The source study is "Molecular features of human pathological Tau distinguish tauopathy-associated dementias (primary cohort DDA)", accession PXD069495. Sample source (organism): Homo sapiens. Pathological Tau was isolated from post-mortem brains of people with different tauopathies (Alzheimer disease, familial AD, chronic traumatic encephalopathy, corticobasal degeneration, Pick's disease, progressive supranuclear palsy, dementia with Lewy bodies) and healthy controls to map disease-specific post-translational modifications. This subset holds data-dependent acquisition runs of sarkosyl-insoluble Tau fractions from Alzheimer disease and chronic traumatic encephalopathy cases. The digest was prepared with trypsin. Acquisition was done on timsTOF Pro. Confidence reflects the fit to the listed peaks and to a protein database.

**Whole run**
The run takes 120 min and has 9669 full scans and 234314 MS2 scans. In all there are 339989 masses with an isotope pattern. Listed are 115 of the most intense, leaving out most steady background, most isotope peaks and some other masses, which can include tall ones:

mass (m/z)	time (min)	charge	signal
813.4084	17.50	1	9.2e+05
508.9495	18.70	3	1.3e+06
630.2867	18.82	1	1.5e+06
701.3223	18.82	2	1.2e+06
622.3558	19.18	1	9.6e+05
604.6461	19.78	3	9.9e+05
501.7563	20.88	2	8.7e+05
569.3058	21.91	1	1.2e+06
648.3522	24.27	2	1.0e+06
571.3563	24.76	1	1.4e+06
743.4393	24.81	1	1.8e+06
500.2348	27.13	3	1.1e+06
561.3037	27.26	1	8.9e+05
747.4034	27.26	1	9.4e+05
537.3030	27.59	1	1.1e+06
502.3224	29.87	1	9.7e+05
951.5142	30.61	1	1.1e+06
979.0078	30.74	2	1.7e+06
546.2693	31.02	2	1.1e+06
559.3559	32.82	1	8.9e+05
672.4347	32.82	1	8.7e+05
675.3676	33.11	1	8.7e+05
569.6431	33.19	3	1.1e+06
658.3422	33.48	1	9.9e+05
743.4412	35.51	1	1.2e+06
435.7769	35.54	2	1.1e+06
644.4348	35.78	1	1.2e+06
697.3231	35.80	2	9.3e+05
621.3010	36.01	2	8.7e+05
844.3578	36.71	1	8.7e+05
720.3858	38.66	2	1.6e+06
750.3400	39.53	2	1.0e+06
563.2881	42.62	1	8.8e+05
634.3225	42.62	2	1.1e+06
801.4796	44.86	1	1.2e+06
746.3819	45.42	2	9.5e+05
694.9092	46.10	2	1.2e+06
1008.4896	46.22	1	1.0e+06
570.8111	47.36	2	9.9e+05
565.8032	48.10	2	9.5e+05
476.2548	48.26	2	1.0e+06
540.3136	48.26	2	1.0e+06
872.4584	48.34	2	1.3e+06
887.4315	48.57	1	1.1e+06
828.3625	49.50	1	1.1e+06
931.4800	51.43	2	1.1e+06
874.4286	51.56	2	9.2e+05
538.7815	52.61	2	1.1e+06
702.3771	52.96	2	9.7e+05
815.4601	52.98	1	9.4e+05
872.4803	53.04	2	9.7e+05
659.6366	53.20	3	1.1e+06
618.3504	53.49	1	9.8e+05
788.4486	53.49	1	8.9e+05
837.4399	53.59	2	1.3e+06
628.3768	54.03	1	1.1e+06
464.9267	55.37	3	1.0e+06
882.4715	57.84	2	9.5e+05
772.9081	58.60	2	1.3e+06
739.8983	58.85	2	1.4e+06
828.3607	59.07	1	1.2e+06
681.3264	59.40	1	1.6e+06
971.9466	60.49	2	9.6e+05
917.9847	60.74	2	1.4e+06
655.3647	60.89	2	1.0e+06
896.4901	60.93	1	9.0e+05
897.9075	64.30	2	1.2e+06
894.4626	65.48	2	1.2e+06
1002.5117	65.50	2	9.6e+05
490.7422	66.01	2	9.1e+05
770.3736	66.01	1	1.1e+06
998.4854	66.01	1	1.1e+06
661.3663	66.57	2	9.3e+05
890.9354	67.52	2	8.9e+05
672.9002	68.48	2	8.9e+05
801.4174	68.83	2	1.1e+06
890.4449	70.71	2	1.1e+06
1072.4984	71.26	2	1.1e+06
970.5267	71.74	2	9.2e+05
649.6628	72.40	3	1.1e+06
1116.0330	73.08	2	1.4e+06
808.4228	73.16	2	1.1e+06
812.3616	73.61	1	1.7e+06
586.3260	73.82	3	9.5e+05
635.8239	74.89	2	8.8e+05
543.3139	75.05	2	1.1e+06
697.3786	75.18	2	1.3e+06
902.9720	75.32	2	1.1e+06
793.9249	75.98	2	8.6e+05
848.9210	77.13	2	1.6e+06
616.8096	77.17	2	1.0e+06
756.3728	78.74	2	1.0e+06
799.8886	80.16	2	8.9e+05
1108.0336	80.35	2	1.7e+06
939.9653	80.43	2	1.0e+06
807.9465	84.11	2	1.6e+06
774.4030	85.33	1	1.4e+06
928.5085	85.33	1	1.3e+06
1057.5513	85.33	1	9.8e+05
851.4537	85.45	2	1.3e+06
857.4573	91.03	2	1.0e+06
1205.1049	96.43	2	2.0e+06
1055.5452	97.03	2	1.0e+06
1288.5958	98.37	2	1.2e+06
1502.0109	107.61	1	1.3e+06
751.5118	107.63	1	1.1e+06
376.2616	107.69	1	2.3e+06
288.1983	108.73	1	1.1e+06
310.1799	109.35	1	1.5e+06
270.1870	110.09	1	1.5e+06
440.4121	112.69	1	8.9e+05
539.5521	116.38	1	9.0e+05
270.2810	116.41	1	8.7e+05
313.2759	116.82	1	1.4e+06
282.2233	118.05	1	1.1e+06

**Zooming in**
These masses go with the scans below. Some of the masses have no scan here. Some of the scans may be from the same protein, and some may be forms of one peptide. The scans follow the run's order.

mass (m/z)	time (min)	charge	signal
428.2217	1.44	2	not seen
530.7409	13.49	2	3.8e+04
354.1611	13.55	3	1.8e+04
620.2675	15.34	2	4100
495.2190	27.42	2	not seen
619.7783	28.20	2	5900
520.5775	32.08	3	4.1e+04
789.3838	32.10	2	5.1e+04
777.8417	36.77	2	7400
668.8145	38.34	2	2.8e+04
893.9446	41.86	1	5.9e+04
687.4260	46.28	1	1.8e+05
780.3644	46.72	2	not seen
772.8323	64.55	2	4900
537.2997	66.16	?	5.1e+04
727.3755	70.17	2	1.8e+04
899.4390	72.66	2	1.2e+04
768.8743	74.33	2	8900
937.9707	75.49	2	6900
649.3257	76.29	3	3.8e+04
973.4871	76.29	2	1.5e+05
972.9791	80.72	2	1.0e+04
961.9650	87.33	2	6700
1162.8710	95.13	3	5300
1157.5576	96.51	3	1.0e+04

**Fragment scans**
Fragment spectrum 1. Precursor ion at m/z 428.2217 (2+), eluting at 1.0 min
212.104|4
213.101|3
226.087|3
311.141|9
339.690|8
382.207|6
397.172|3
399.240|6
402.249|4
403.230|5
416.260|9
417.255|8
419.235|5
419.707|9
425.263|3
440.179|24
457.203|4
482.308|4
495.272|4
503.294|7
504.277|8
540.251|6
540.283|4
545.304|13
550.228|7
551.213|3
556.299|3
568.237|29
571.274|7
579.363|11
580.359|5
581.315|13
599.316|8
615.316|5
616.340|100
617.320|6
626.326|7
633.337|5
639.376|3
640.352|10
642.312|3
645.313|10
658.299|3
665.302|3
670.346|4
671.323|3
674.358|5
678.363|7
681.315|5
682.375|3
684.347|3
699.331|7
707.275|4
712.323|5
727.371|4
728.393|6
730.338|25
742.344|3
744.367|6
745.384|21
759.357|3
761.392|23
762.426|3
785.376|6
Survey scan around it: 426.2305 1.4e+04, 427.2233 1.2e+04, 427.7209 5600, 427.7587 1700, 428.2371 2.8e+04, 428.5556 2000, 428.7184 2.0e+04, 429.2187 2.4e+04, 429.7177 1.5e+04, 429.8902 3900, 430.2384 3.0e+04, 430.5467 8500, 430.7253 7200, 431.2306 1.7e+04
Ion assignments:
212.104: a2
399.240: y3-17
416.260: y3
419.707: precursor-17(2+)
440.179: b4
545.304: y4
550.228: b5-18
551.213: b5-17
568.237: b5
599.316: y5-17
616.340: y5
681.315: b6
727.371: y6
Likeliest peptide: QE(-h2o)AEQLR, probability 50%
Protein: Guanine nucleotide-binding protein G(I)/G(S)/G(T) subunit beta-2 (GNB2, P62879) (or a close relative), if the peptide is right

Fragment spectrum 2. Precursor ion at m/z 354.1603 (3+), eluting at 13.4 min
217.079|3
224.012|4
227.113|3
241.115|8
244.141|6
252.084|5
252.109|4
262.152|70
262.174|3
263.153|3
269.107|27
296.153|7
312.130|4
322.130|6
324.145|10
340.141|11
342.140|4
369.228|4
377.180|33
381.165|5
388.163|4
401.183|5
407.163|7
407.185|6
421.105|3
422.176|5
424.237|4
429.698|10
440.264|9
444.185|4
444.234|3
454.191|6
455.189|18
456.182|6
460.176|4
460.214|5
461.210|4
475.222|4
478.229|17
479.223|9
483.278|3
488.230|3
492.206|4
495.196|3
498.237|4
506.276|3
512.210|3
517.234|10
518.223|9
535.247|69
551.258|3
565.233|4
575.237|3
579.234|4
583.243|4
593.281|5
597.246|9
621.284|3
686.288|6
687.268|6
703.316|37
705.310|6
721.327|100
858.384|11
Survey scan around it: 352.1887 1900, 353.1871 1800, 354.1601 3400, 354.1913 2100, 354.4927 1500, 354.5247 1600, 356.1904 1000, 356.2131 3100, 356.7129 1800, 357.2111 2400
Ion assignments:
241.115: y6(3+)
244.141: y2-18
262.152: y2
269.107: int MH
296.153: int HW-28
322.130: b3-18
324.145: int HW
340.141: b3
377.180: y3
381.165: int HWG
429.698: y7(2+)
455.189: int MHW
460.214: y4-18
478.229: y4
512.210: int MHWG
517.234: y5-18
518.223: y5-17
535.247: y5
565.233: b5-18
583.243: b5
703.316: y6-18
721.327: y6
858.384: y7
Likeliest peptide: AMHWGTDSR, probability 99%
Protein: Guanine nucleotide-binding protein G(I)/G(S)/G(T) subunit beta-2 (GNB2, P62879) (or a close relative)

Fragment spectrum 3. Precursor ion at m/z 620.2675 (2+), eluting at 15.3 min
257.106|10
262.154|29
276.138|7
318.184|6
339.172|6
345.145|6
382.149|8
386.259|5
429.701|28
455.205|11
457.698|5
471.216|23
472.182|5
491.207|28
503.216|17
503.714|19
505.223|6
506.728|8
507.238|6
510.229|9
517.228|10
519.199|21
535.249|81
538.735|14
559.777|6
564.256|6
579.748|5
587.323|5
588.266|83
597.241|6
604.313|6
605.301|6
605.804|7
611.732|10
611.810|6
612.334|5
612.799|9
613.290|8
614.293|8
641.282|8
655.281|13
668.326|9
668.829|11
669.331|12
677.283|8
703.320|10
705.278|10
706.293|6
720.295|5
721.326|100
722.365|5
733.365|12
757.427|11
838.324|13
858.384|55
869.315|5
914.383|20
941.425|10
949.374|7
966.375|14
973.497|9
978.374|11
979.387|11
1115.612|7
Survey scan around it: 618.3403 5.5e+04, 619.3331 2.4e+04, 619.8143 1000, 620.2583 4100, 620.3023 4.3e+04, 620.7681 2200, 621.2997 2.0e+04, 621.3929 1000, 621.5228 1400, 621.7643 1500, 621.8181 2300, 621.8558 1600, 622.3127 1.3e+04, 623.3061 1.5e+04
Against scan 2, the neutral mass is about 179.06 Da heavier. Shared peaks include scan 2's y2, y5, y6, y7 and y7(2+). Shifted by that mass: scan 2's b3 to 519.199 (b4 here).
Ion assignments:
262.154: y2
382.149: b3
429.701: y7(2+)
455.205: b4-64
471.216: y8-64(2+)
491.207: a4
503.216: y8(2+)
503.714: y8(2+) 13C
517.228: y5-18
519.199: b4
535.249: y5
538.735: y9(2+)
588.266: precursor-64(2+)
641.282: b5-64
703.320: y6-18
705.278: b5
721.326: y6
858.384: y7
914.383: b8-64
941.425: y8-64
978.374: b8
Likeliest peptide: YAM(ox)HWGTDSR, probability 99%
Protein: Guanine nucleotide-binding protein G(I)/G(S)/G(T) subunit beta-2 (GNB2, P62879) (or a close relative)

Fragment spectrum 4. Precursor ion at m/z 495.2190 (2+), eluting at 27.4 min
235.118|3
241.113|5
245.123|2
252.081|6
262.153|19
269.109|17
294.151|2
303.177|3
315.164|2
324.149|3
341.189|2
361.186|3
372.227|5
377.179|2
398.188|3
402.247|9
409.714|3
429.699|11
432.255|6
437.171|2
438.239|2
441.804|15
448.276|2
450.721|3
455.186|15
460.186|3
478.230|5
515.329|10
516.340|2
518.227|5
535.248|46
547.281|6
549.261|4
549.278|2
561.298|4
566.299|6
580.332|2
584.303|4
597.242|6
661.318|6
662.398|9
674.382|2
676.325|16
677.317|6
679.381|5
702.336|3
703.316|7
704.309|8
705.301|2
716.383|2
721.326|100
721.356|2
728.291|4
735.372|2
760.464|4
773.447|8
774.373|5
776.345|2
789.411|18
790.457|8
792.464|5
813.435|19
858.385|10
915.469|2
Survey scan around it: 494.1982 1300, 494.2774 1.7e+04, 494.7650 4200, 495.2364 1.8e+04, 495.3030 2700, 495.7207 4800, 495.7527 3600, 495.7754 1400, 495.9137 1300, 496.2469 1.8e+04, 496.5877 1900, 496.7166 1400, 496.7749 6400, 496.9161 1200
Against scan 2, the neutral mass is about 71.04 Da lighter. Recurring here: scan 2's y2, y3, y4, y5, y6, y7 and y7(2+). Shifted by that mass: that scan's b3 to 269.109 (b2 here).
Ion assignments:
241.113: a2
245.123: y2-17
262.153: y2
269.109: b2
324.149: int HW
377.179: y3
429.699: y7(2+)
437.171: b3-18
455.186: b3
460.186: int WGTD
478.230: y4
518.227: y5-17
535.248: y5
703.316: y6-18
704.309: y6-17
721.326: y6
728.291: b6
858.385: y7
Likeliest peptide: MHWGTDSR, probability 99%
Protein: Guanine nucleotide-binding protein G(I)/G(S)/G(T) subunit beta-2 (GNB2, P62879) (or a close relative)

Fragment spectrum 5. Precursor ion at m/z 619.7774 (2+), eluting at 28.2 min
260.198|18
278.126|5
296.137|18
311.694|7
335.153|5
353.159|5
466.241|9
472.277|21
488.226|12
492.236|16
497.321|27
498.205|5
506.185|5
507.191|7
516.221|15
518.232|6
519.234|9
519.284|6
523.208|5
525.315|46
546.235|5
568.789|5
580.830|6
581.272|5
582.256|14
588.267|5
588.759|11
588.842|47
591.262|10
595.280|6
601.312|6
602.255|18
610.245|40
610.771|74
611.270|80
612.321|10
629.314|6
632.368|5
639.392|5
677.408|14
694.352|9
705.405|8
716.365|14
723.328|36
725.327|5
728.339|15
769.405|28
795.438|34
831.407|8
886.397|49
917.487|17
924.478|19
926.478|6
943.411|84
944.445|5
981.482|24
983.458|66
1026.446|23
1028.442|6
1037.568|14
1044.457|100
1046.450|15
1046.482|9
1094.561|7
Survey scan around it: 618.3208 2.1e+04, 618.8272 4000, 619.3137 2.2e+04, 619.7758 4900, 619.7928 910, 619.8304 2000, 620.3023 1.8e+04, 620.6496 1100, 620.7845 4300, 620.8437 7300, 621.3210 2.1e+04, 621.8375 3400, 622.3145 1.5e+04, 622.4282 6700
Ion assignments:
278.126: b3-18
296.137: b3
335.153: b4-18
353.159: b4
488.226: a5
498.205: b5-18
506.185: y3-17
516.221: b5
523.208: y3
582.256: y9-18(2+)
591.262: y9(2+)
601.312: a6
610.245: y4
610.771: precursor-18(2+)
611.270: precursor-17(2+)
629.314: b6
723.328: y5
886.397: y6
943.411: y7
1026.446: y8-18
1044.457: y8
Likeliest peptide: GHTGYLSC(pam)C(pam)R, probability 99%
Protein: Guanine nucleotide-binding protein G(I)/G(S)/G(T) subunit beta-2 (GNB2, P62879) (or a close relative)

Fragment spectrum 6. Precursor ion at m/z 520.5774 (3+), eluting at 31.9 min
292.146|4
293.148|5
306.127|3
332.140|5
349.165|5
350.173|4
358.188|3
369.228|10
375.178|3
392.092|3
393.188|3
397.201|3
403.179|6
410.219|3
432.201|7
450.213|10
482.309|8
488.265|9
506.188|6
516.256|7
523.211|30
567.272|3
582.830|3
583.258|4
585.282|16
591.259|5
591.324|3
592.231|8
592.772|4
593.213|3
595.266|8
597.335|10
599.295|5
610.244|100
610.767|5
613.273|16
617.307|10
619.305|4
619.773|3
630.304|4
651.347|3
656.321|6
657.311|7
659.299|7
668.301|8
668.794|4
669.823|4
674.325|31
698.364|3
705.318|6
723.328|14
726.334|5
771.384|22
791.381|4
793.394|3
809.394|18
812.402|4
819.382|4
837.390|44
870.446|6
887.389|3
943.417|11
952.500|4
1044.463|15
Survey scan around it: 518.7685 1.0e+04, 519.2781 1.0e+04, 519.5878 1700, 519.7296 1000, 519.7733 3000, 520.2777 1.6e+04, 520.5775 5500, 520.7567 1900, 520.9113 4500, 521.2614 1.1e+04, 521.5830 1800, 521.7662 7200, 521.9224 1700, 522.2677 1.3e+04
Compared with scan 5, the neutral mass is about 321.17 Da heavier. Shared peaks include that scan's y3, y4, y5, y7, y8 and y9(2+). Shifted by that mass: that scan's b3 to 617.307 (b6 here), b4 to 674.325 (b7 here), b5 to 837.390 (b8 here).
Ion assignments:
332.140: y2-17
349.165: y2
393.188: int PGHT
450.213: int PGHTG
488.265: a5
506.188: y3-17
516.256: b5
523.211: y3
591.259: y9(2+)
592.231: y4-18
593.213: y4-17
599.295: b6-18
610.244: y4
610.767: y10-18(2+)
613.273: int PGHTGY
617.307: b6
619.773: y10(2+)
656.321: b7-18
659.299: y11-18(2+)
668.301: y11(2+)
674.325: b7
705.318: y5-18
723.328: y5
809.394: a8
819.382: b8-18
837.390: b8
943.417: y7
1044.463: y8
Likeliest peptide: (pyro)-ELPGHTGYLSC(pam)C(pam)R, probability 75%
Protein: Guanine nucleotide-binding protein G(I)/G(S)/G(T) subunit beta-2 (GNB2, P62879) (or a close relative), if the peptide is right

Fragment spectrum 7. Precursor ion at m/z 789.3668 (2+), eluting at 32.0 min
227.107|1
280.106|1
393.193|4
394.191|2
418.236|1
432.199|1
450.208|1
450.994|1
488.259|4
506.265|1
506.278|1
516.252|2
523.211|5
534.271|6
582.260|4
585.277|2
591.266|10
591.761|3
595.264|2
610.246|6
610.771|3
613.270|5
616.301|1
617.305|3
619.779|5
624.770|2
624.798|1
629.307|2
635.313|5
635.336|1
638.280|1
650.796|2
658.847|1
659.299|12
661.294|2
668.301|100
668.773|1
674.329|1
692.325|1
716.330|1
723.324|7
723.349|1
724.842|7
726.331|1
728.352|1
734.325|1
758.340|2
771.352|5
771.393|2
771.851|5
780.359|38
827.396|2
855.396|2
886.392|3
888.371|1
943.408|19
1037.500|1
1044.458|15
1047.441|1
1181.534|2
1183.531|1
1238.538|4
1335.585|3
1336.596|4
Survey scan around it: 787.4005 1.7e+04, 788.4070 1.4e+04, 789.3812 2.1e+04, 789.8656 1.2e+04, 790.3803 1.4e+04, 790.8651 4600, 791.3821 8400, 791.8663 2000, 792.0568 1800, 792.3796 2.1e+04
Against scan 5, this peptide measures about 339.18 Da heavier. Recurring here: scan 5's y3, y4, y5, y6, y7, y8 and y9(2+). Shifted by that mass: that scan's b3 to 635.313 (b6 here), b4 to 692.325 (b7 here), b5 to 855.396 (b8 here).
Ion assignments:
450.208: int PGHTG
516.252: b5-18
523.211: y3
534.271: b5
582.260: y9-18(2+)
591.266: y9(2+)
610.246: y4
610.771: y10-18(2+)
613.270: int PGHTGY
617.305: b6-18
619.779: y10(2+)
635.313: b6
659.299: y11-18(2+)
668.301: y11(2+)
674.329: b7-18
692.325: b7
716.330: y12-17(2+)
723.324: y5
724.842: y12(2+)
780.359: precursor-18(2+)
855.396: b8
886.392: y6
943.408: y7
1037.500: b10-18
1044.458: y8
1181.534: y9
1238.538: y10
1335.585: y11
1336.596: y11 13C
Likeliest peptide: ELPGHTGYLSC(pam)C(pam)R, probability 99%
Protein: Guanine nucleotide-binding protein G(I)/G(S)/G(T) subunit beta-2 (GNB2, P62879) (or a close relative)

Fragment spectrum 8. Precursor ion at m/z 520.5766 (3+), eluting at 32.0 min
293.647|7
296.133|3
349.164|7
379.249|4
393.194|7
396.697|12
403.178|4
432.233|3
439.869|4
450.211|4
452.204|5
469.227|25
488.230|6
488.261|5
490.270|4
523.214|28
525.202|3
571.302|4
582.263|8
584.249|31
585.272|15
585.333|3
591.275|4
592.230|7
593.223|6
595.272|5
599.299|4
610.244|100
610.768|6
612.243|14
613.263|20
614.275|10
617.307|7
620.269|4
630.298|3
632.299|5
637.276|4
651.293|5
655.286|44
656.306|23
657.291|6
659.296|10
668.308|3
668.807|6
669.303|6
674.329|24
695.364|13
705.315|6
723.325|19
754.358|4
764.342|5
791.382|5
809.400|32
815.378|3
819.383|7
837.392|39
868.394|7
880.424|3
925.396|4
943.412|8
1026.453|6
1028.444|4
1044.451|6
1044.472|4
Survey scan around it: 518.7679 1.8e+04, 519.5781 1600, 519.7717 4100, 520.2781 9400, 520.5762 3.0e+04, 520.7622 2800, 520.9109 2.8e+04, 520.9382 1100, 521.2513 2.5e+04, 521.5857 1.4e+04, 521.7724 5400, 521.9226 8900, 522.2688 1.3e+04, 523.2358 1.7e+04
Ion assignments: none
Likeliest peptide: unknown

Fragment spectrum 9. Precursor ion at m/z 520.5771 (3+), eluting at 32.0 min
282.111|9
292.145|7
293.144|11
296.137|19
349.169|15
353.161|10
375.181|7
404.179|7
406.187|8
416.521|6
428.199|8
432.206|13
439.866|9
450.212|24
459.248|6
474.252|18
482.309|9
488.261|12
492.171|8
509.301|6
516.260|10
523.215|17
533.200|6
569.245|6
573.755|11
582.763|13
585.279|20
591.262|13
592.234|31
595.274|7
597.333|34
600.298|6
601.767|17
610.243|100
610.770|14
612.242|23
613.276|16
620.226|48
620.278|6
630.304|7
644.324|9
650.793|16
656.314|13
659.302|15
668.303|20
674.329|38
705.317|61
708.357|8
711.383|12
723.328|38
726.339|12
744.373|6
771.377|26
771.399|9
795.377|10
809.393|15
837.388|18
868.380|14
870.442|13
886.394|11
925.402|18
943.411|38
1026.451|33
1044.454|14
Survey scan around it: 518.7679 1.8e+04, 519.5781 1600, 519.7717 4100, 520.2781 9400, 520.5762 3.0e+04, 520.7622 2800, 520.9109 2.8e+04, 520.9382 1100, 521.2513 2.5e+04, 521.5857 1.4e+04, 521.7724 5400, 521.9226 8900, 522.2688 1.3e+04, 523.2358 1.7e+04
Ion assignments: none
Likeliest peptide: no reliable match

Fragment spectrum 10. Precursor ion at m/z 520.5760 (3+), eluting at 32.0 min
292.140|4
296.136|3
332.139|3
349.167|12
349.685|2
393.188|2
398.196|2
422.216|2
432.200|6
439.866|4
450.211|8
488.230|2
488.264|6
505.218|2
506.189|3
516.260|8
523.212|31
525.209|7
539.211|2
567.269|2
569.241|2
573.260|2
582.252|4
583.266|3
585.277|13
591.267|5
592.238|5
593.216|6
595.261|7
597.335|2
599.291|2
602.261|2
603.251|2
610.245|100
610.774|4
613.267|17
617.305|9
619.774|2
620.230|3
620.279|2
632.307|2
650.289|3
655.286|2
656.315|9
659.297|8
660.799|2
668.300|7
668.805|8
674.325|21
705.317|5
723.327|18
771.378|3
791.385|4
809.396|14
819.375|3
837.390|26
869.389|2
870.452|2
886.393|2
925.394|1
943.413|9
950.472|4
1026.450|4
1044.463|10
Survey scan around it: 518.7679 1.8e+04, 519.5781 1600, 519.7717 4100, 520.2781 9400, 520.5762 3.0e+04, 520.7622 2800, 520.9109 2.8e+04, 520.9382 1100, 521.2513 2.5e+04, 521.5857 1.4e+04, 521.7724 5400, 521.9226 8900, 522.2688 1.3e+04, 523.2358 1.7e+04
Relative to scan 7, this peptide measures about 18.01 Da lighter. Recurring here: that scan's y4, y5, y6, y7, y8, y9(2+), y10(2+) and y11(2+). Moved by the same mass: scan 7's b5 to 516.260, b6 to 617.305, b7 to 674.325, b8 to 837.390.
Ion assignments:
292.140: int PGH
296.136: int GHT
332.139: y2-17
349.167: y2
393.188: int PGHT
450.211: int PGHTG
488.264: a5
506.189: y3-17
516.260: b5
523.212: y3
582.252: y9-18(2+)
591.267: y9(2+)
592.238: y4-18
593.216: y4-17
599.291: b6-18
610.245: y4
610.774: y10-18(2+)
617.305: b6
619.774: y10(2+)
620.279: y10(2+) 13C
656.315: b7-18
659.297: y11-18(2+)
668.300: y11(2+)
668.805: y11(2+) 13C
674.325: b7
705.317: y5-18
723.327: y5
809.396: a8
819.375: b8-18
837.390: b8
886.393: y6
925.394: y7-18
943.413: y7
950.472: b9
1026.450: y8-18
1044.463: y8
Likeliest peptide: (pyro)-ELPGHTGYLSC(pam)C(pam)R, probability 70%
Protein: Guanine nucleotide-binding protein G(I)/G(S)/G(T) subunit beta-2 (GNB2, P62879) (or a close relative), if the peptide is right

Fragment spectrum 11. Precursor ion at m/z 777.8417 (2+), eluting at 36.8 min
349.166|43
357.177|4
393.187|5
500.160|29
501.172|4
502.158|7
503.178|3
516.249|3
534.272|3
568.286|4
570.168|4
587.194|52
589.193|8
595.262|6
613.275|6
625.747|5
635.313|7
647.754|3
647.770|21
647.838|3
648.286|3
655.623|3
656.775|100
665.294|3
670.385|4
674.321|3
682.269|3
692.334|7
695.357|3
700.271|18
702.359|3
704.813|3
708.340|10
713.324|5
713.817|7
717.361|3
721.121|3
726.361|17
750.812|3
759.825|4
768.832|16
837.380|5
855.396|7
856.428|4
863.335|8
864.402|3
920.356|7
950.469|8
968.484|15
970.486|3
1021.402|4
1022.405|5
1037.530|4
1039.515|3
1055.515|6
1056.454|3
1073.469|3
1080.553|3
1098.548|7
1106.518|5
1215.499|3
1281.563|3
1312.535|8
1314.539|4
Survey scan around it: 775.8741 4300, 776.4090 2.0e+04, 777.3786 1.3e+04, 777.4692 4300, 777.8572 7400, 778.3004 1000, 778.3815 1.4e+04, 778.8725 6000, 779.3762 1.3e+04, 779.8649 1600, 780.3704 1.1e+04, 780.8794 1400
Relative to scan 7, this peptide measures about 23.05 Da lighter. Shared peaks include that scan's b5, b6, b7 and b8. Shifted by that mass: that scan's y3 to 500.160, y4 to 587.194, y5 to 700.271, y6 to 863.335, y7 to 920.356.
Ion assignments:
349.166: y2
393.187: int PGHT
500.160: y3
516.249: b5-18
534.272: b5
570.168: y4-17
587.194: y4
613.275: int PGHTGY
635.313: b6
647.770: y11-18(2+)
656.775: y11(2+)
674.321: b7-18
682.269: y5-18
692.334: b7
700.271: y5
704.813: y12-17(2+)
713.324: y12(2+)
768.832: precursor-18(2+)
837.380: b8-18
855.396: b8
863.335: y6
920.356: y7
950.469: b9-18
968.484: b9
1021.402: y8
1022.405: y8 13C
1055.515: b10
1215.499: y10
1312.535: y11
Likeliest peptide: ELPGHTGYLSC(triox)C(pam)R, probability 90%
Protein: Guanine nucleotide-binding protein G(I)/G(S)/G(T) subunit beta-2 (GNB2, P62879) (or a close relative)

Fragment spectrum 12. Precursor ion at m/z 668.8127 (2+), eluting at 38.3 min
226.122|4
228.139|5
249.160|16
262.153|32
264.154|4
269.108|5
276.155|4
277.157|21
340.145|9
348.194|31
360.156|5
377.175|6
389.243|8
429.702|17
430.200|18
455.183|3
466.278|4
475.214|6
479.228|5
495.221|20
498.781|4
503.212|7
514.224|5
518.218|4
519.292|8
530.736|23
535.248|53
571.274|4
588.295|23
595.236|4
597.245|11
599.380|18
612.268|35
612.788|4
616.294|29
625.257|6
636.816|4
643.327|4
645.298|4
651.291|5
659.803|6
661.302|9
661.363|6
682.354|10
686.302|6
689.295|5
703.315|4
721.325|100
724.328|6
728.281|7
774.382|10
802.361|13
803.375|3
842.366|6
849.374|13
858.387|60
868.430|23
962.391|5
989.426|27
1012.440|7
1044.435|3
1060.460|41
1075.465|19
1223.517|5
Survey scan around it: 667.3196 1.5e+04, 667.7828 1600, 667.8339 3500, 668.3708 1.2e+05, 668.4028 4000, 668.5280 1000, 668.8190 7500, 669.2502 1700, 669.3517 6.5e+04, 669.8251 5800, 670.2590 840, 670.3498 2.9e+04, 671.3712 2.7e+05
Relative to scan 2, this peptide measures about 276.15 Da heavier. Shared peaks include that scan's y2, y3, y5, y6, y7 and y7(2+). Shifted by that mass: that scan's b3 to 616.294 (b5 here).
Ion assignments:
249.160: a2
262.153: y2
269.108: int MH
277.157: b2
340.145: int AMH
348.194: b3
360.156: y3-17
377.175: y3
429.702: y7(2+)
430.200: b7(2+)
479.228: b4
495.221: y8(2+)
503.212: int YAMH
518.218: y5-17
530.736: y9(2+)
535.248: y5
588.295: a5
612.268: y10(2+)
616.294: b5
659.803: precursor-18(2+)
703.315: y6-18
721.325: y6
774.382: a6
802.361: b6
858.387: y7
989.426: y8
1060.460: y9
1075.465: b9
1223.517: y10
Likeliest peptide: IYAMHWGTDSR, probability 99%
Protein: Guanine nucleotide-binding protein G(I)/G(S)/G(T) subunit beta-2 (GNB2, P62879) (or a close relative)

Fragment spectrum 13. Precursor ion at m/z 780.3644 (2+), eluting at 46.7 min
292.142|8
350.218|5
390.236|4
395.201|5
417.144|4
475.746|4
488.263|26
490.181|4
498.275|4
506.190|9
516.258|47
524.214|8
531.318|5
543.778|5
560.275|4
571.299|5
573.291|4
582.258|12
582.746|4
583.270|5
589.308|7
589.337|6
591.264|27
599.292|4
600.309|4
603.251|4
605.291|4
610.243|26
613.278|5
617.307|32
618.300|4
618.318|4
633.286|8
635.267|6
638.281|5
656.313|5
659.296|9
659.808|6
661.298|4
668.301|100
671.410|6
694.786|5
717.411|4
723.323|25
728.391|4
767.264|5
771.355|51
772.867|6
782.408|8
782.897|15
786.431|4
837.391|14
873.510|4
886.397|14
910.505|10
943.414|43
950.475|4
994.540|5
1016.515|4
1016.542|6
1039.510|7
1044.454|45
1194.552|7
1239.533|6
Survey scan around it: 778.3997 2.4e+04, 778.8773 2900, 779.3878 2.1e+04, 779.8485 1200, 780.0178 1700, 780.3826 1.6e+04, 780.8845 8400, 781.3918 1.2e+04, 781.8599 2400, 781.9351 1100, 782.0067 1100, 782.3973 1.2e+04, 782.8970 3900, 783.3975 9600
Against scan 7, the neutral mass is about 18.00 Da lighter. Shared peaks include scan 7's y4, y5, y6, y7, y8, y9(2+) and y11(2+). Shifted by that mass: scan 7's b5 to 516.258, b6 to 617.307, b8 to 837.391.
Ion assignments:
292.142: int PGH
475.746: b9(2+)
488.263: a5
506.190: y3-17
516.258: b5
582.258: y9-18(2+)
582.746: y9-17(2+)
589.308: a6
591.264: y9(2+)
599.292: b6-18
610.243: y4
613.278: int PGHTGY
617.307: b6
656.313: b7-18
659.296: y11-18(2+)
668.301: y11(2+)
723.323: y5
771.355: precursor-18(2+)
837.391: b8
886.397: y6
943.414: y7
950.475: b9
1044.454: y8
Likeliest peptide: (pyro)-ELPGHTGYLSC(pam)C(pam)R, probability 70%
Protein: Guanine nucleotide-binding protein G(I)/G(S)/G(T) subunit beta-2 (GNB2, P62879) (or a close relative), if the peptide is right

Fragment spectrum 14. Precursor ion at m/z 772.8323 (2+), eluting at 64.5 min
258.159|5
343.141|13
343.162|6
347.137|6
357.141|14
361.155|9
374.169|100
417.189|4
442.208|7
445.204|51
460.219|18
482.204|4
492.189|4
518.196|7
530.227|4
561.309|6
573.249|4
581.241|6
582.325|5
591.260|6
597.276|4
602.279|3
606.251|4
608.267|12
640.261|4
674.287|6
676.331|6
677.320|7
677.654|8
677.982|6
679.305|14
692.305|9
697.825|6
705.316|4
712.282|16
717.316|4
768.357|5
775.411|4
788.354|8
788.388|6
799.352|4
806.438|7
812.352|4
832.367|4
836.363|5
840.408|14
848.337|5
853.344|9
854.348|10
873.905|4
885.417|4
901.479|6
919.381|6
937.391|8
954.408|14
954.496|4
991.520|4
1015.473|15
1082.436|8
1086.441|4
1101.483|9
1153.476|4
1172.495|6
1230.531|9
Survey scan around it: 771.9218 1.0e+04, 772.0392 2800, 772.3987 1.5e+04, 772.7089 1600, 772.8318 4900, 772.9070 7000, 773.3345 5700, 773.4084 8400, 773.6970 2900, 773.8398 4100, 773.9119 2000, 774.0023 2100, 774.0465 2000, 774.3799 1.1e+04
Ion assignments:
343.141: b3-18
347.137: int TC(pam)A
357.141: y4-17
361.155: b3
374.169: y4
442.208: b4-18
445.204: y5
460.219: b4
573.249: b5-18
591.260: b5
608.267: y6
679.305: y7
692.305: b6
848.337: b7-18
853.344: y8
919.381: b8-18
937.391: b8
1082.436: b9-18
1153.476: b10-18
Likeliest peptide: SSWVMTC(pam)AYAPSGN, probability 99%
Protein: Guanine nucleotide-binding protein G(I)/G(S)/G(T) subunit beta-2 (GNB2, P62879) (or a close relative)

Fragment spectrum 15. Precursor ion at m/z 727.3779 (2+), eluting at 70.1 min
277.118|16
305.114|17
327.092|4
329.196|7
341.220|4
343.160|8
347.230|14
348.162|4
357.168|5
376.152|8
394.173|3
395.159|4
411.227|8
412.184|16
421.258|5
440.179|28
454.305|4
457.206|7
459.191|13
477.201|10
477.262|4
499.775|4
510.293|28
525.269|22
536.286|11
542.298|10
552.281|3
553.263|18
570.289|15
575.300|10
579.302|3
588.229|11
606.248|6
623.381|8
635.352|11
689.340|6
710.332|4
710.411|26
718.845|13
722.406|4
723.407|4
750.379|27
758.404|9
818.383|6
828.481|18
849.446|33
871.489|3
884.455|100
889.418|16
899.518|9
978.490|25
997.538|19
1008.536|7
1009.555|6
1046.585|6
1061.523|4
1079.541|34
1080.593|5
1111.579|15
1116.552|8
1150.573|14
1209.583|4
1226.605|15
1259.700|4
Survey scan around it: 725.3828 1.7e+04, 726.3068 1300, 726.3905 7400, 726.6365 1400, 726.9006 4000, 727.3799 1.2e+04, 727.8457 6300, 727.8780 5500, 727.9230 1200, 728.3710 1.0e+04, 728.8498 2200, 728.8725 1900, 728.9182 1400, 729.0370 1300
Ion assignments:
343.160: b4
347.230: y3
440.179: b5-17
457.206: b5
510.293: y4
552.281: b6-18
553.263: b6-17
570.289: b6
623.381: y5
710.411: y6
884.455: y7
997.538: y8
1111.579: y9
1209.583: y10-17
1226.605: y10
Likeliest peptide: GGLDNIC(pam)SIYSLK, probability 99%
Protein: Guanine nucleotide-binding protein G(I)/G(S)/G(T) subunit beta-2 (GNB2, P62879)

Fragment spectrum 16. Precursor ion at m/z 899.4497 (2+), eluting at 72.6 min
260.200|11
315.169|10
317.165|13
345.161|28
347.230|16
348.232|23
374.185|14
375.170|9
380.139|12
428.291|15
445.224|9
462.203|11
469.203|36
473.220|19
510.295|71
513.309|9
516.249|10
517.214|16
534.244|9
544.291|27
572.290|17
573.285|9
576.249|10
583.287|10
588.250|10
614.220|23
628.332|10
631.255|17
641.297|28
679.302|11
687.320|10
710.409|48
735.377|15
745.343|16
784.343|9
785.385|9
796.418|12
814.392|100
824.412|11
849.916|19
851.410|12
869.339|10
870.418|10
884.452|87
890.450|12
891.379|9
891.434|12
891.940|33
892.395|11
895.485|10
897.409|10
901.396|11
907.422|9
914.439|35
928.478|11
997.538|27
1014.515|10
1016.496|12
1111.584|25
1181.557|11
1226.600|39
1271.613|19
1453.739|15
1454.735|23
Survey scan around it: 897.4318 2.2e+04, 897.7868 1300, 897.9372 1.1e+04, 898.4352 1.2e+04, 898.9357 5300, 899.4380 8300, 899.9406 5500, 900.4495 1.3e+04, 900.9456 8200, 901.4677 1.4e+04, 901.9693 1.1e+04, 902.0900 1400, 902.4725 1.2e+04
Compared with scan 15, this peptide measures about 344.14 Da heavier. Shared peaks include scan 15's y3, y4, y6, y7, y8, y9 and y10. Moved by the same mass: that scan's b4 to 687.320 (b7 here), b6 to 914.439 (b9 here).
Ion assignments:
260.200: y2
317.165: a3
345.161: b3
347.230: y3
375.170: int IC(pam)S
510.295: y4
544.291: a6
572.290: b6
687.320: b7
710.409: y6
784.343: b8-17
814.392: y14(2+)
849.916: y15(2+)
884.452: y7
890.450: precursor-18(2+)
897.409: b9-17
914.439: b9
997.538: y8
1111.584: y9
1226.600: y10
1453.739: y13
1454.735: y13 13C
Likeliest peptide: VAC(pam)GGLDNIC(pam)SIYSLK, probability 99%
Protein: Guanine nucleotide-binding protein G(I)/G(S)/G(T) subunit beta-2 (GNB2, P62879)

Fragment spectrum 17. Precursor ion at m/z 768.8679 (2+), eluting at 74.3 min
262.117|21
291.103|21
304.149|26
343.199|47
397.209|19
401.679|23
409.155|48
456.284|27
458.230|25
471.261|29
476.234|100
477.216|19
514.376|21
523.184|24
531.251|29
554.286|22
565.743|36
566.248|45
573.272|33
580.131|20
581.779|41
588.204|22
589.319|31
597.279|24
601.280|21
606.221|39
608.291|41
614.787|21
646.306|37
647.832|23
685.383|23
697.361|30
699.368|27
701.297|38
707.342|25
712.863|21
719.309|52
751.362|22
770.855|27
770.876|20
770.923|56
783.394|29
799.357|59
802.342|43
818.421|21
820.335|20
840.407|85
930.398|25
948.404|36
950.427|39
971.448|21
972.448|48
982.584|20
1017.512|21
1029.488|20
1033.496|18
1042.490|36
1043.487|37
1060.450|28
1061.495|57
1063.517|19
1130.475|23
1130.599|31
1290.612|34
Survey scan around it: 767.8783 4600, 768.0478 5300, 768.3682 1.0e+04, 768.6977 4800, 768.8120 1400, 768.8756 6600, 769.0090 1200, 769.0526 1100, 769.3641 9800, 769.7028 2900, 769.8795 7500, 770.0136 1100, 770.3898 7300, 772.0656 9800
Ion assignments:
304.149: y3
343.199: int LTQ
456.284: int LTQI
458.230: y5-18
476.234: y5
588.204: b6-18
589.319: y6
606.221: b6
699.368: y7-18
701.297: b7-18
719.309: b7
802.342: b8-18
818.421: y8
820.335: b8
930.398: b9-18
948.404: b9
1033.496: a10
1043.487: b10-18
1061.495: b10
1290.612: b13
Likeliest peptide: AC(pam)GDSTLTQITAGLD, probability 99%
Protein: Guanine nucleotide-binding protein G(I)/G(S)/G(T) subunit beta-2 (GNB2, P62879)

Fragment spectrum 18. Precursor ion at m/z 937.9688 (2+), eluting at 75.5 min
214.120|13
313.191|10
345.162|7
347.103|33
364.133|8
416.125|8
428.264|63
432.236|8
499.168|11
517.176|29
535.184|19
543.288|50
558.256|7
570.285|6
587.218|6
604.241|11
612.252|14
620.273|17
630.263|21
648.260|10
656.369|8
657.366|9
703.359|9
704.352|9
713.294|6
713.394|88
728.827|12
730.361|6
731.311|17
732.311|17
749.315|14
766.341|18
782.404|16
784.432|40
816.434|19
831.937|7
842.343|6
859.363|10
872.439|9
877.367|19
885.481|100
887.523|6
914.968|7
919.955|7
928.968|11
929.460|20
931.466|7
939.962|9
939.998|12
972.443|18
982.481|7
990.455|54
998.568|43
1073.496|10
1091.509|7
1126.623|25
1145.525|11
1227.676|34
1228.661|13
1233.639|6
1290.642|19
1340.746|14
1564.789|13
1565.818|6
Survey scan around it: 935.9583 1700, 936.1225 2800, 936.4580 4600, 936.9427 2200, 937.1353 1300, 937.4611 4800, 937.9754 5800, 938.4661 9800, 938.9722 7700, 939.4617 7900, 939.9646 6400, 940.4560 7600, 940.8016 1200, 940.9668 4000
Ion assignments:
347.103: b3
416.125: b4-18
428.264: y4
517.176: b5-18
535.184: b5
543.288: y5
620.273: a6
630.263: b6-18
648.260: b6
656.369: y6
713.394: y7
731.311: b7-18
749.315: b7
784.432: y8
859.363: b8-18
877.367: b8
885.481: y9
928.968: precursor-18(2+)
929.460: precursor-17(2+)
972.443: b9-18
990.455: b9
998.568: y10
1073.496: b10-18
1091.509: b10
1126.623: y11
1145.525: b11-17
1227.676: y12
1340.746: y13
Likeliest peptide: C(pam)GDSTLTQITAGLDPVGR, probability 99%
Protein: Guanine nucleotide-binding protein G(I)/G(S)/G(T) subunit beta-2 (GNB2, P62879)

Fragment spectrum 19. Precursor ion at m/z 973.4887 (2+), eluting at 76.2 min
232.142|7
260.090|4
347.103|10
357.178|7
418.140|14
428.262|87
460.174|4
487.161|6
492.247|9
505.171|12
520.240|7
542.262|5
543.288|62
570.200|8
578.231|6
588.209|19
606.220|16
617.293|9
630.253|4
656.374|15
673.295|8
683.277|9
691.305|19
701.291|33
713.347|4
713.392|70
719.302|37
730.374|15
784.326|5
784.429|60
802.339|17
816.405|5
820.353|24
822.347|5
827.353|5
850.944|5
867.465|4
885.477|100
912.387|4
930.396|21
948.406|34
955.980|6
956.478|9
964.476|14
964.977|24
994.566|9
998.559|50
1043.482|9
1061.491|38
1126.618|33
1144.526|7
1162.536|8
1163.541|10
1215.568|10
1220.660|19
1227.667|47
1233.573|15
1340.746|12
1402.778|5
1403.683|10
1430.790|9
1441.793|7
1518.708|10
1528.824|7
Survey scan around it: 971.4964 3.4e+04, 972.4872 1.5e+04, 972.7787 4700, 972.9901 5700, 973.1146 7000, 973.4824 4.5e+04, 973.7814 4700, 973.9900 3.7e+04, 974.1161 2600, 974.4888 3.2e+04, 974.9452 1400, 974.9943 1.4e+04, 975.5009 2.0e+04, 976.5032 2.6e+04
Relative to scan 18, the neutral mass is about 71.04 Da heavier. Shared peaks include that scan's y6, y7, y8, y9, y10, y11, y12 and y13. Moved by the same mass: scan 18's b3 to 418.140 (b4 here), b5 to 606.220 (b6 here), b6 to 719.302 (b7 here), b7 to 820.353 (b8 here), b8 to 948.406 (b9 here).
Ion assignments:
232.142: y2
347.103: int C(pam)GD
357.178: int AGLD
418.140: b4
428.262: y4
487.161: b5-18
505.171: b5
543.288: y5
588.209: b6-18
606.220: b6
656.374: y6
691.305: a7
701.291: b7-18
713.392: y7
719.302: b7
784.429: y8
802.339: b8-18
820.353: b8
850.944: y17(2+)
867.465: y9-18
885.477: y9
930.396: b9-18
948.406: b9
964.476: precursor-18(2+)
964.977: precursor-17(2+)
998.559: y10
1043.482: b10-18
1061.491: b10
1126.618: y11
1144.526: b11-18
1162.536: b11
1163.541: b11 13C
1215.568: b12-18
1227.667: y12
1233.573: b12
1340.746: y13
1403.683: b14
1441.793: y14
1518.708: b15
1528.824: y15
Likeliest peptide: AC(pam)GDSTLTQITAGLDPVGR, probability 99%
Protein: Guanine nucleotide-binding protein G(I)/G(S)/G(T) subunit beta-2 (GNB2, P62879)

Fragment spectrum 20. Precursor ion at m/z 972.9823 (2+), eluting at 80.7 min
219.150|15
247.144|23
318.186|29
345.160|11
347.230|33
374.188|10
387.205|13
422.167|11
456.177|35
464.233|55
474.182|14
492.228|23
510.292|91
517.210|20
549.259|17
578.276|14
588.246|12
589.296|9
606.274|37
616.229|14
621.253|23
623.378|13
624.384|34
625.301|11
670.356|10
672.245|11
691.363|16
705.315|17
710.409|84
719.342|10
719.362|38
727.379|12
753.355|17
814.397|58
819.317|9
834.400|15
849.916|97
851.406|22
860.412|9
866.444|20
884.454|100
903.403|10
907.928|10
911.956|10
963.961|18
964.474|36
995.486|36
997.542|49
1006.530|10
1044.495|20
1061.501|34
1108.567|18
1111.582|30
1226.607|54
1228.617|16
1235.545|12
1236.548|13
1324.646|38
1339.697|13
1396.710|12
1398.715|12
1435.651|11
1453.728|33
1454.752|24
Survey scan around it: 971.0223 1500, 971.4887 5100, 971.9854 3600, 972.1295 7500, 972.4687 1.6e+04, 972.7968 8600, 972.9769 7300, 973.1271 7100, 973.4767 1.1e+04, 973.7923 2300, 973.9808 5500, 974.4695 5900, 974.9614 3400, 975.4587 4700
Relative to scan 16, this peptide measures about 147.07 Da heavier. Recurring here: that scan's y6, y7, y8, y9, y10, y13, y14(2+) and y15(2+). Moved by the same mass: scan 16's b3 to 492.228 (b4 here), b6 to 719.362 (b7 here), b9 to 1061.501 (b10 here).
Ion assignments:
219.150: a2
247.144: b2
318.186: b3
345.160: int VAC(pam)
347.230: y3
464.233: a4
492.228: b4
510.292: y4
517.210: int DNIC(pam)
549.259: b5
578.276: a6
606.274: b6
623.378: y5
670.356: y11(2+)
691.363: a7
710.409: y6
719.362: b7
727.379: y13(2+)
814.397: y14(2+)
849.916: y15(2+)
866.444: y7-18
884.454: y7
963.961: precursor-18(2+)
964.474: precursor-17(2+)
997.542: y8
1044.495: b10-17
1061.501: b10
1111.582: y9
1226.607: y10
1235.545: b11
1236.548: b11 13C
1339.697: y11
1396.710: y12
1435.651: b13
1453.728: y13
Likeliest peptide: FVAC(pam)GGLDNIC(pam)SIYSLK, probability 99%
Protein: Guanine nucleotide-binding protein G(I)/G(S)/G(T) subunit beta-2 (GNB2, P62879)

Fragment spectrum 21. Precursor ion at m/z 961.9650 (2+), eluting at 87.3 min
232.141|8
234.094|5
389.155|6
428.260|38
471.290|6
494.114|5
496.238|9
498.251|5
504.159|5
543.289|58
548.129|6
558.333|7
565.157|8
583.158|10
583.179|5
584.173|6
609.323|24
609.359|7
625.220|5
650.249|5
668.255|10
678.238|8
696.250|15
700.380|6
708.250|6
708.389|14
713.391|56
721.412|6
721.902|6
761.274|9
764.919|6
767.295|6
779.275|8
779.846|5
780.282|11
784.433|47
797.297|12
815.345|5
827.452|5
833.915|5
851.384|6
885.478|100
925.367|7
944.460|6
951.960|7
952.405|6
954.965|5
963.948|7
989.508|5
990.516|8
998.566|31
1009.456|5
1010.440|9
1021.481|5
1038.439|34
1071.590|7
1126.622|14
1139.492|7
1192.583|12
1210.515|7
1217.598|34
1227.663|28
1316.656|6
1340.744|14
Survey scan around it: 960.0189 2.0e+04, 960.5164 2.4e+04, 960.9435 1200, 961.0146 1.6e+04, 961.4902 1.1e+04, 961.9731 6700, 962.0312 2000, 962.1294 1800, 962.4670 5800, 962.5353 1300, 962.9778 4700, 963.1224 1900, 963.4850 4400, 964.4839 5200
Relative to scan 19, this peptide measures about 23.05 Da lighter. Recurring here: that scan's y5, y7, y8, y9, y10, y11, y12 and y13. Moved by the same mass: scan 19's b7 to 696.250, b8 to 797.297, b9 to 925.367, b10 to 1038.439, b11 to 1139.492.
Ion assignments:
232.141: y2
428.260: y4
543.289: y5
565.157: b6-18
583.158: b6
668.255: a7
678.238: b7-18
696.250: b7
713.391: y7
721.412: y14(2+)
764.919: y15(2+)
779.275: b8-18
784.433: y8
797.297: b8
885.478: y9
925.367: b9
998.566: y10
1010.440: a10
1038.439: b10
1126.622: y11
1139.492: b11
1210.515: b12
1227.663: y12
1340.744: y13
Likeliest peptide: AC(triox)GDSTLTQITAGLDPVGR, probability 85%
Protein: Guanine nucleotide-binding protein G(I)/G(S)/G(T) subunit beta-2 (GNB2, P62879)

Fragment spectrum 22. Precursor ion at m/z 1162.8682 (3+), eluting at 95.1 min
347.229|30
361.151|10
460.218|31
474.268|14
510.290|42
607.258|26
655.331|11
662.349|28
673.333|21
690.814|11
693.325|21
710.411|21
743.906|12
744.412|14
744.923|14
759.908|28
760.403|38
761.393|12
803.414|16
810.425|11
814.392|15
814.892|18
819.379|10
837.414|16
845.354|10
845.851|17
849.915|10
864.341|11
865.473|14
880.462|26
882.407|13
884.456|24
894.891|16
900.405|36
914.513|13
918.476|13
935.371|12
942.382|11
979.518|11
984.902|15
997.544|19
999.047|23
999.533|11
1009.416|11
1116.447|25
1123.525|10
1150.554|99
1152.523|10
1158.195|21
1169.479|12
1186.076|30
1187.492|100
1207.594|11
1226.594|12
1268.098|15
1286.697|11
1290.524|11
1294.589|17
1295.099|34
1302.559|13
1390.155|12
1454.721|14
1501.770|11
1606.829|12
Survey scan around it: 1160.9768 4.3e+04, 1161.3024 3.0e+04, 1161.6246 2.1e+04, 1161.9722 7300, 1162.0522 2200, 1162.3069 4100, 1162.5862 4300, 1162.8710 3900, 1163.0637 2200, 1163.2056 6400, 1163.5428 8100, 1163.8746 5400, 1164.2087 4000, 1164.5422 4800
Against scan 20, this peptide measures about 1541.63 Da heavier. The peaks in common include scan 20's y3, y4, y6, y7, y8, y10, y14(2+) and y15(2+).
Ion assignments:
347.229: y3
361.151: b3
460.218: b4
510.290: y4
607.258: b5
710.411: y6
814.392: y14(2+)
814.892: y14(2+) 13C
849.915: y15(2+)
864.341: b7-18
884.456: y7
935.371: b8-18
979.518: y8-18
997.544: y8
1116.447: b9
1150.554: y21(2+)
1169.479: b10-18
1186.076: y22(2+)
1187.492: b10
1226.594: y10
1390.155: y25(2+)
Likeliest peptide: SSWVM(ox)TC(pam)AYAPSGNFVAC(pam)GGLDNIC(pam)SIYSLK, probability 90%
Protein: Guanine nucleotide-binding protein G(I)/G(S)/G(T) subunit beta-2 (GNB2, P62879)

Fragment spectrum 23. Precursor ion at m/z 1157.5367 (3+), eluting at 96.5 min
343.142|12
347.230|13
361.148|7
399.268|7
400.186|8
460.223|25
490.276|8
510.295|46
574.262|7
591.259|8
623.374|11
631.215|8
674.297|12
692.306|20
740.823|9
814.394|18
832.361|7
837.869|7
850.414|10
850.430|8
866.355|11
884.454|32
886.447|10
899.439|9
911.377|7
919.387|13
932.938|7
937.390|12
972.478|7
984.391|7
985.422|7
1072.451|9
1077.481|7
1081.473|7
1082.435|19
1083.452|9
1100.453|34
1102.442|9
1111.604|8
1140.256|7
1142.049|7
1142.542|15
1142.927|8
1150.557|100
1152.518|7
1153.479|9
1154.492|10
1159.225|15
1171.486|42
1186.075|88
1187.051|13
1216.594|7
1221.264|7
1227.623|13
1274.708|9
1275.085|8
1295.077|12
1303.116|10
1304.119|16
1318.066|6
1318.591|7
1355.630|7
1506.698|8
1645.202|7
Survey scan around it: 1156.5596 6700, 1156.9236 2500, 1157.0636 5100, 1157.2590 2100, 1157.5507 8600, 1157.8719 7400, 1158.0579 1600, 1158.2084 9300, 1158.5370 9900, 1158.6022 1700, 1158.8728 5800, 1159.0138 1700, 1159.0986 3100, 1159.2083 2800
Against scan 22, this peptide measures about 15.99 Da lighter. The peaks in common include scan 22's b3, b4, y3, y4, y7, y14(2+), y21(2+) and y22(2+). Moved by the same mass: scan 22's b5 to 591.259, b9 to 1100.453, b10 to 1171.486.
Ion assignments:
343.142: b3-18
347.230: y3
361.148: b3
400.186: int GLDN
460.223: b4
490.276: y8-18(2+)
510.295: y4
591.259: b5
623.374: y5
674.297: b6-18
692.306: b6
814.394: y14(2+)
866.355: b7
884.454: y7
899.439: y16(2+)
919.387: b8-18
937.390: b8
1072.451: a9
1082.435: b9-18
1100.453: b9
1142.049: y21-17(2+)
1142.542: y21-17(2+) 13C
1150.557: y21(2+)
1153.479: b10-18
1154.492: b10-18 13C
1171.486: b10
1186.075: y22(2+)
1303.116: y24(2+)
Likeliest peptide: SSWVMTC(pam)AYAPSGNFVAC(pam)GGLDNIC(pam)SIYSLK, probability 99%
Protein: Guanine nucleotide-binding protein G(I)/G(S)/G(T) subunit beta-2 (GNB2, P62879)

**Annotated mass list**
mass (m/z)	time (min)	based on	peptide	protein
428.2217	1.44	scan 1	QE(-h2o)AEQLR (uncertain)	GNB2 (or a close relative), if the peptide is right
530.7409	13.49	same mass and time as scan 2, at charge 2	AMHWGTDSR	GNB2 (or a close relative)
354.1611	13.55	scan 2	AMHWGTDSR	GNB2 (or a close relative)
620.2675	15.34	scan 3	YAM(ox)HWGTDSR	GNB2 (or a close relative)
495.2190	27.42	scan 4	MHWGTDSR	GNB2 (or a close relative)
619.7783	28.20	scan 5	GHTGYLSC(pam)C(pam)R	GNB2 (or a close relative)
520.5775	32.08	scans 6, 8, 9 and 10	(pyro)-ELPGHTGYLSC(pam)C(pam)R (uncertain)	GNB2 (or a close relative), if the peptide is right
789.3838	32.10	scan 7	ELPGHTGYLSC(pam)C(pam)R	GNB2 (or a close relative)
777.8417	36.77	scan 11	ELPGHTGYLSC(triox)C(pam)R	GNB2 (or a close relative)
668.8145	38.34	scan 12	IYAMHWGTDSR	GNB2 (or a close relative)
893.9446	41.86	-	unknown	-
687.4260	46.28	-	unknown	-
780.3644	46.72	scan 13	(pyro)-ELPGHTGYLSC(pam)C(pam)R (uncertain)	GNB2 (or a close relative), if the peptide is right
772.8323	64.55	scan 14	SSWVMTC(pam)AYAPSGN	GNB2 (or a close relative)
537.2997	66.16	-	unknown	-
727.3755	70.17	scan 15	GGLDNIC(pam)SIYSLK	GNB2
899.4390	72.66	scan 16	VAC(pam)GGLDNIC(pam)SIYSLK	GNB2
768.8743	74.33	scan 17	AC(pam)GDSTLTQITAGLD	GNB2
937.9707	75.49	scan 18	C(pam)GDSTLTQITAGLDPVGR	GNB2
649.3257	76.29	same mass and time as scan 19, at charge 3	AC(pam)GDSTLTQITAGLDPVGR	GNB2
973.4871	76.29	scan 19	AC(pam)GDSTLTQITAGLDPVGR	GNB2
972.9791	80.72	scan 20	FVAC(pam)GGLDNIC(pam)SIYSLK	GNB2
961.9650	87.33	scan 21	AC(triox)GDSTLTQITAGLDPVGR	GNB2
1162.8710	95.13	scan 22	SSWVM(ox)TC(pam)AYAPSGNFVAC(pam)GGLDNIC(pam)SIYSLK	GNB2
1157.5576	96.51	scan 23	SSWVMTC(pam)AYAPSGNFVAC(pam)GGLDNIC(pam)SIYSLK	GNB2

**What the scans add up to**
- Scans 2, 3, 4, 5, 7, 11, 12, 14, 15, 16, 17, 18, 19, 20, 21, 22 and 23: 14 peptides of Guanine nucleotide-binding protein G(I)/G(S)/G(T) subunit beta-2 (GNB2, P62879). These scans cover residues 24-42, 58-68, 97-127 and 138-150 of its 340 residues. 7 of the peptides could also come from a close relative. Scans 1, 6, 10 and 13 may belong here too.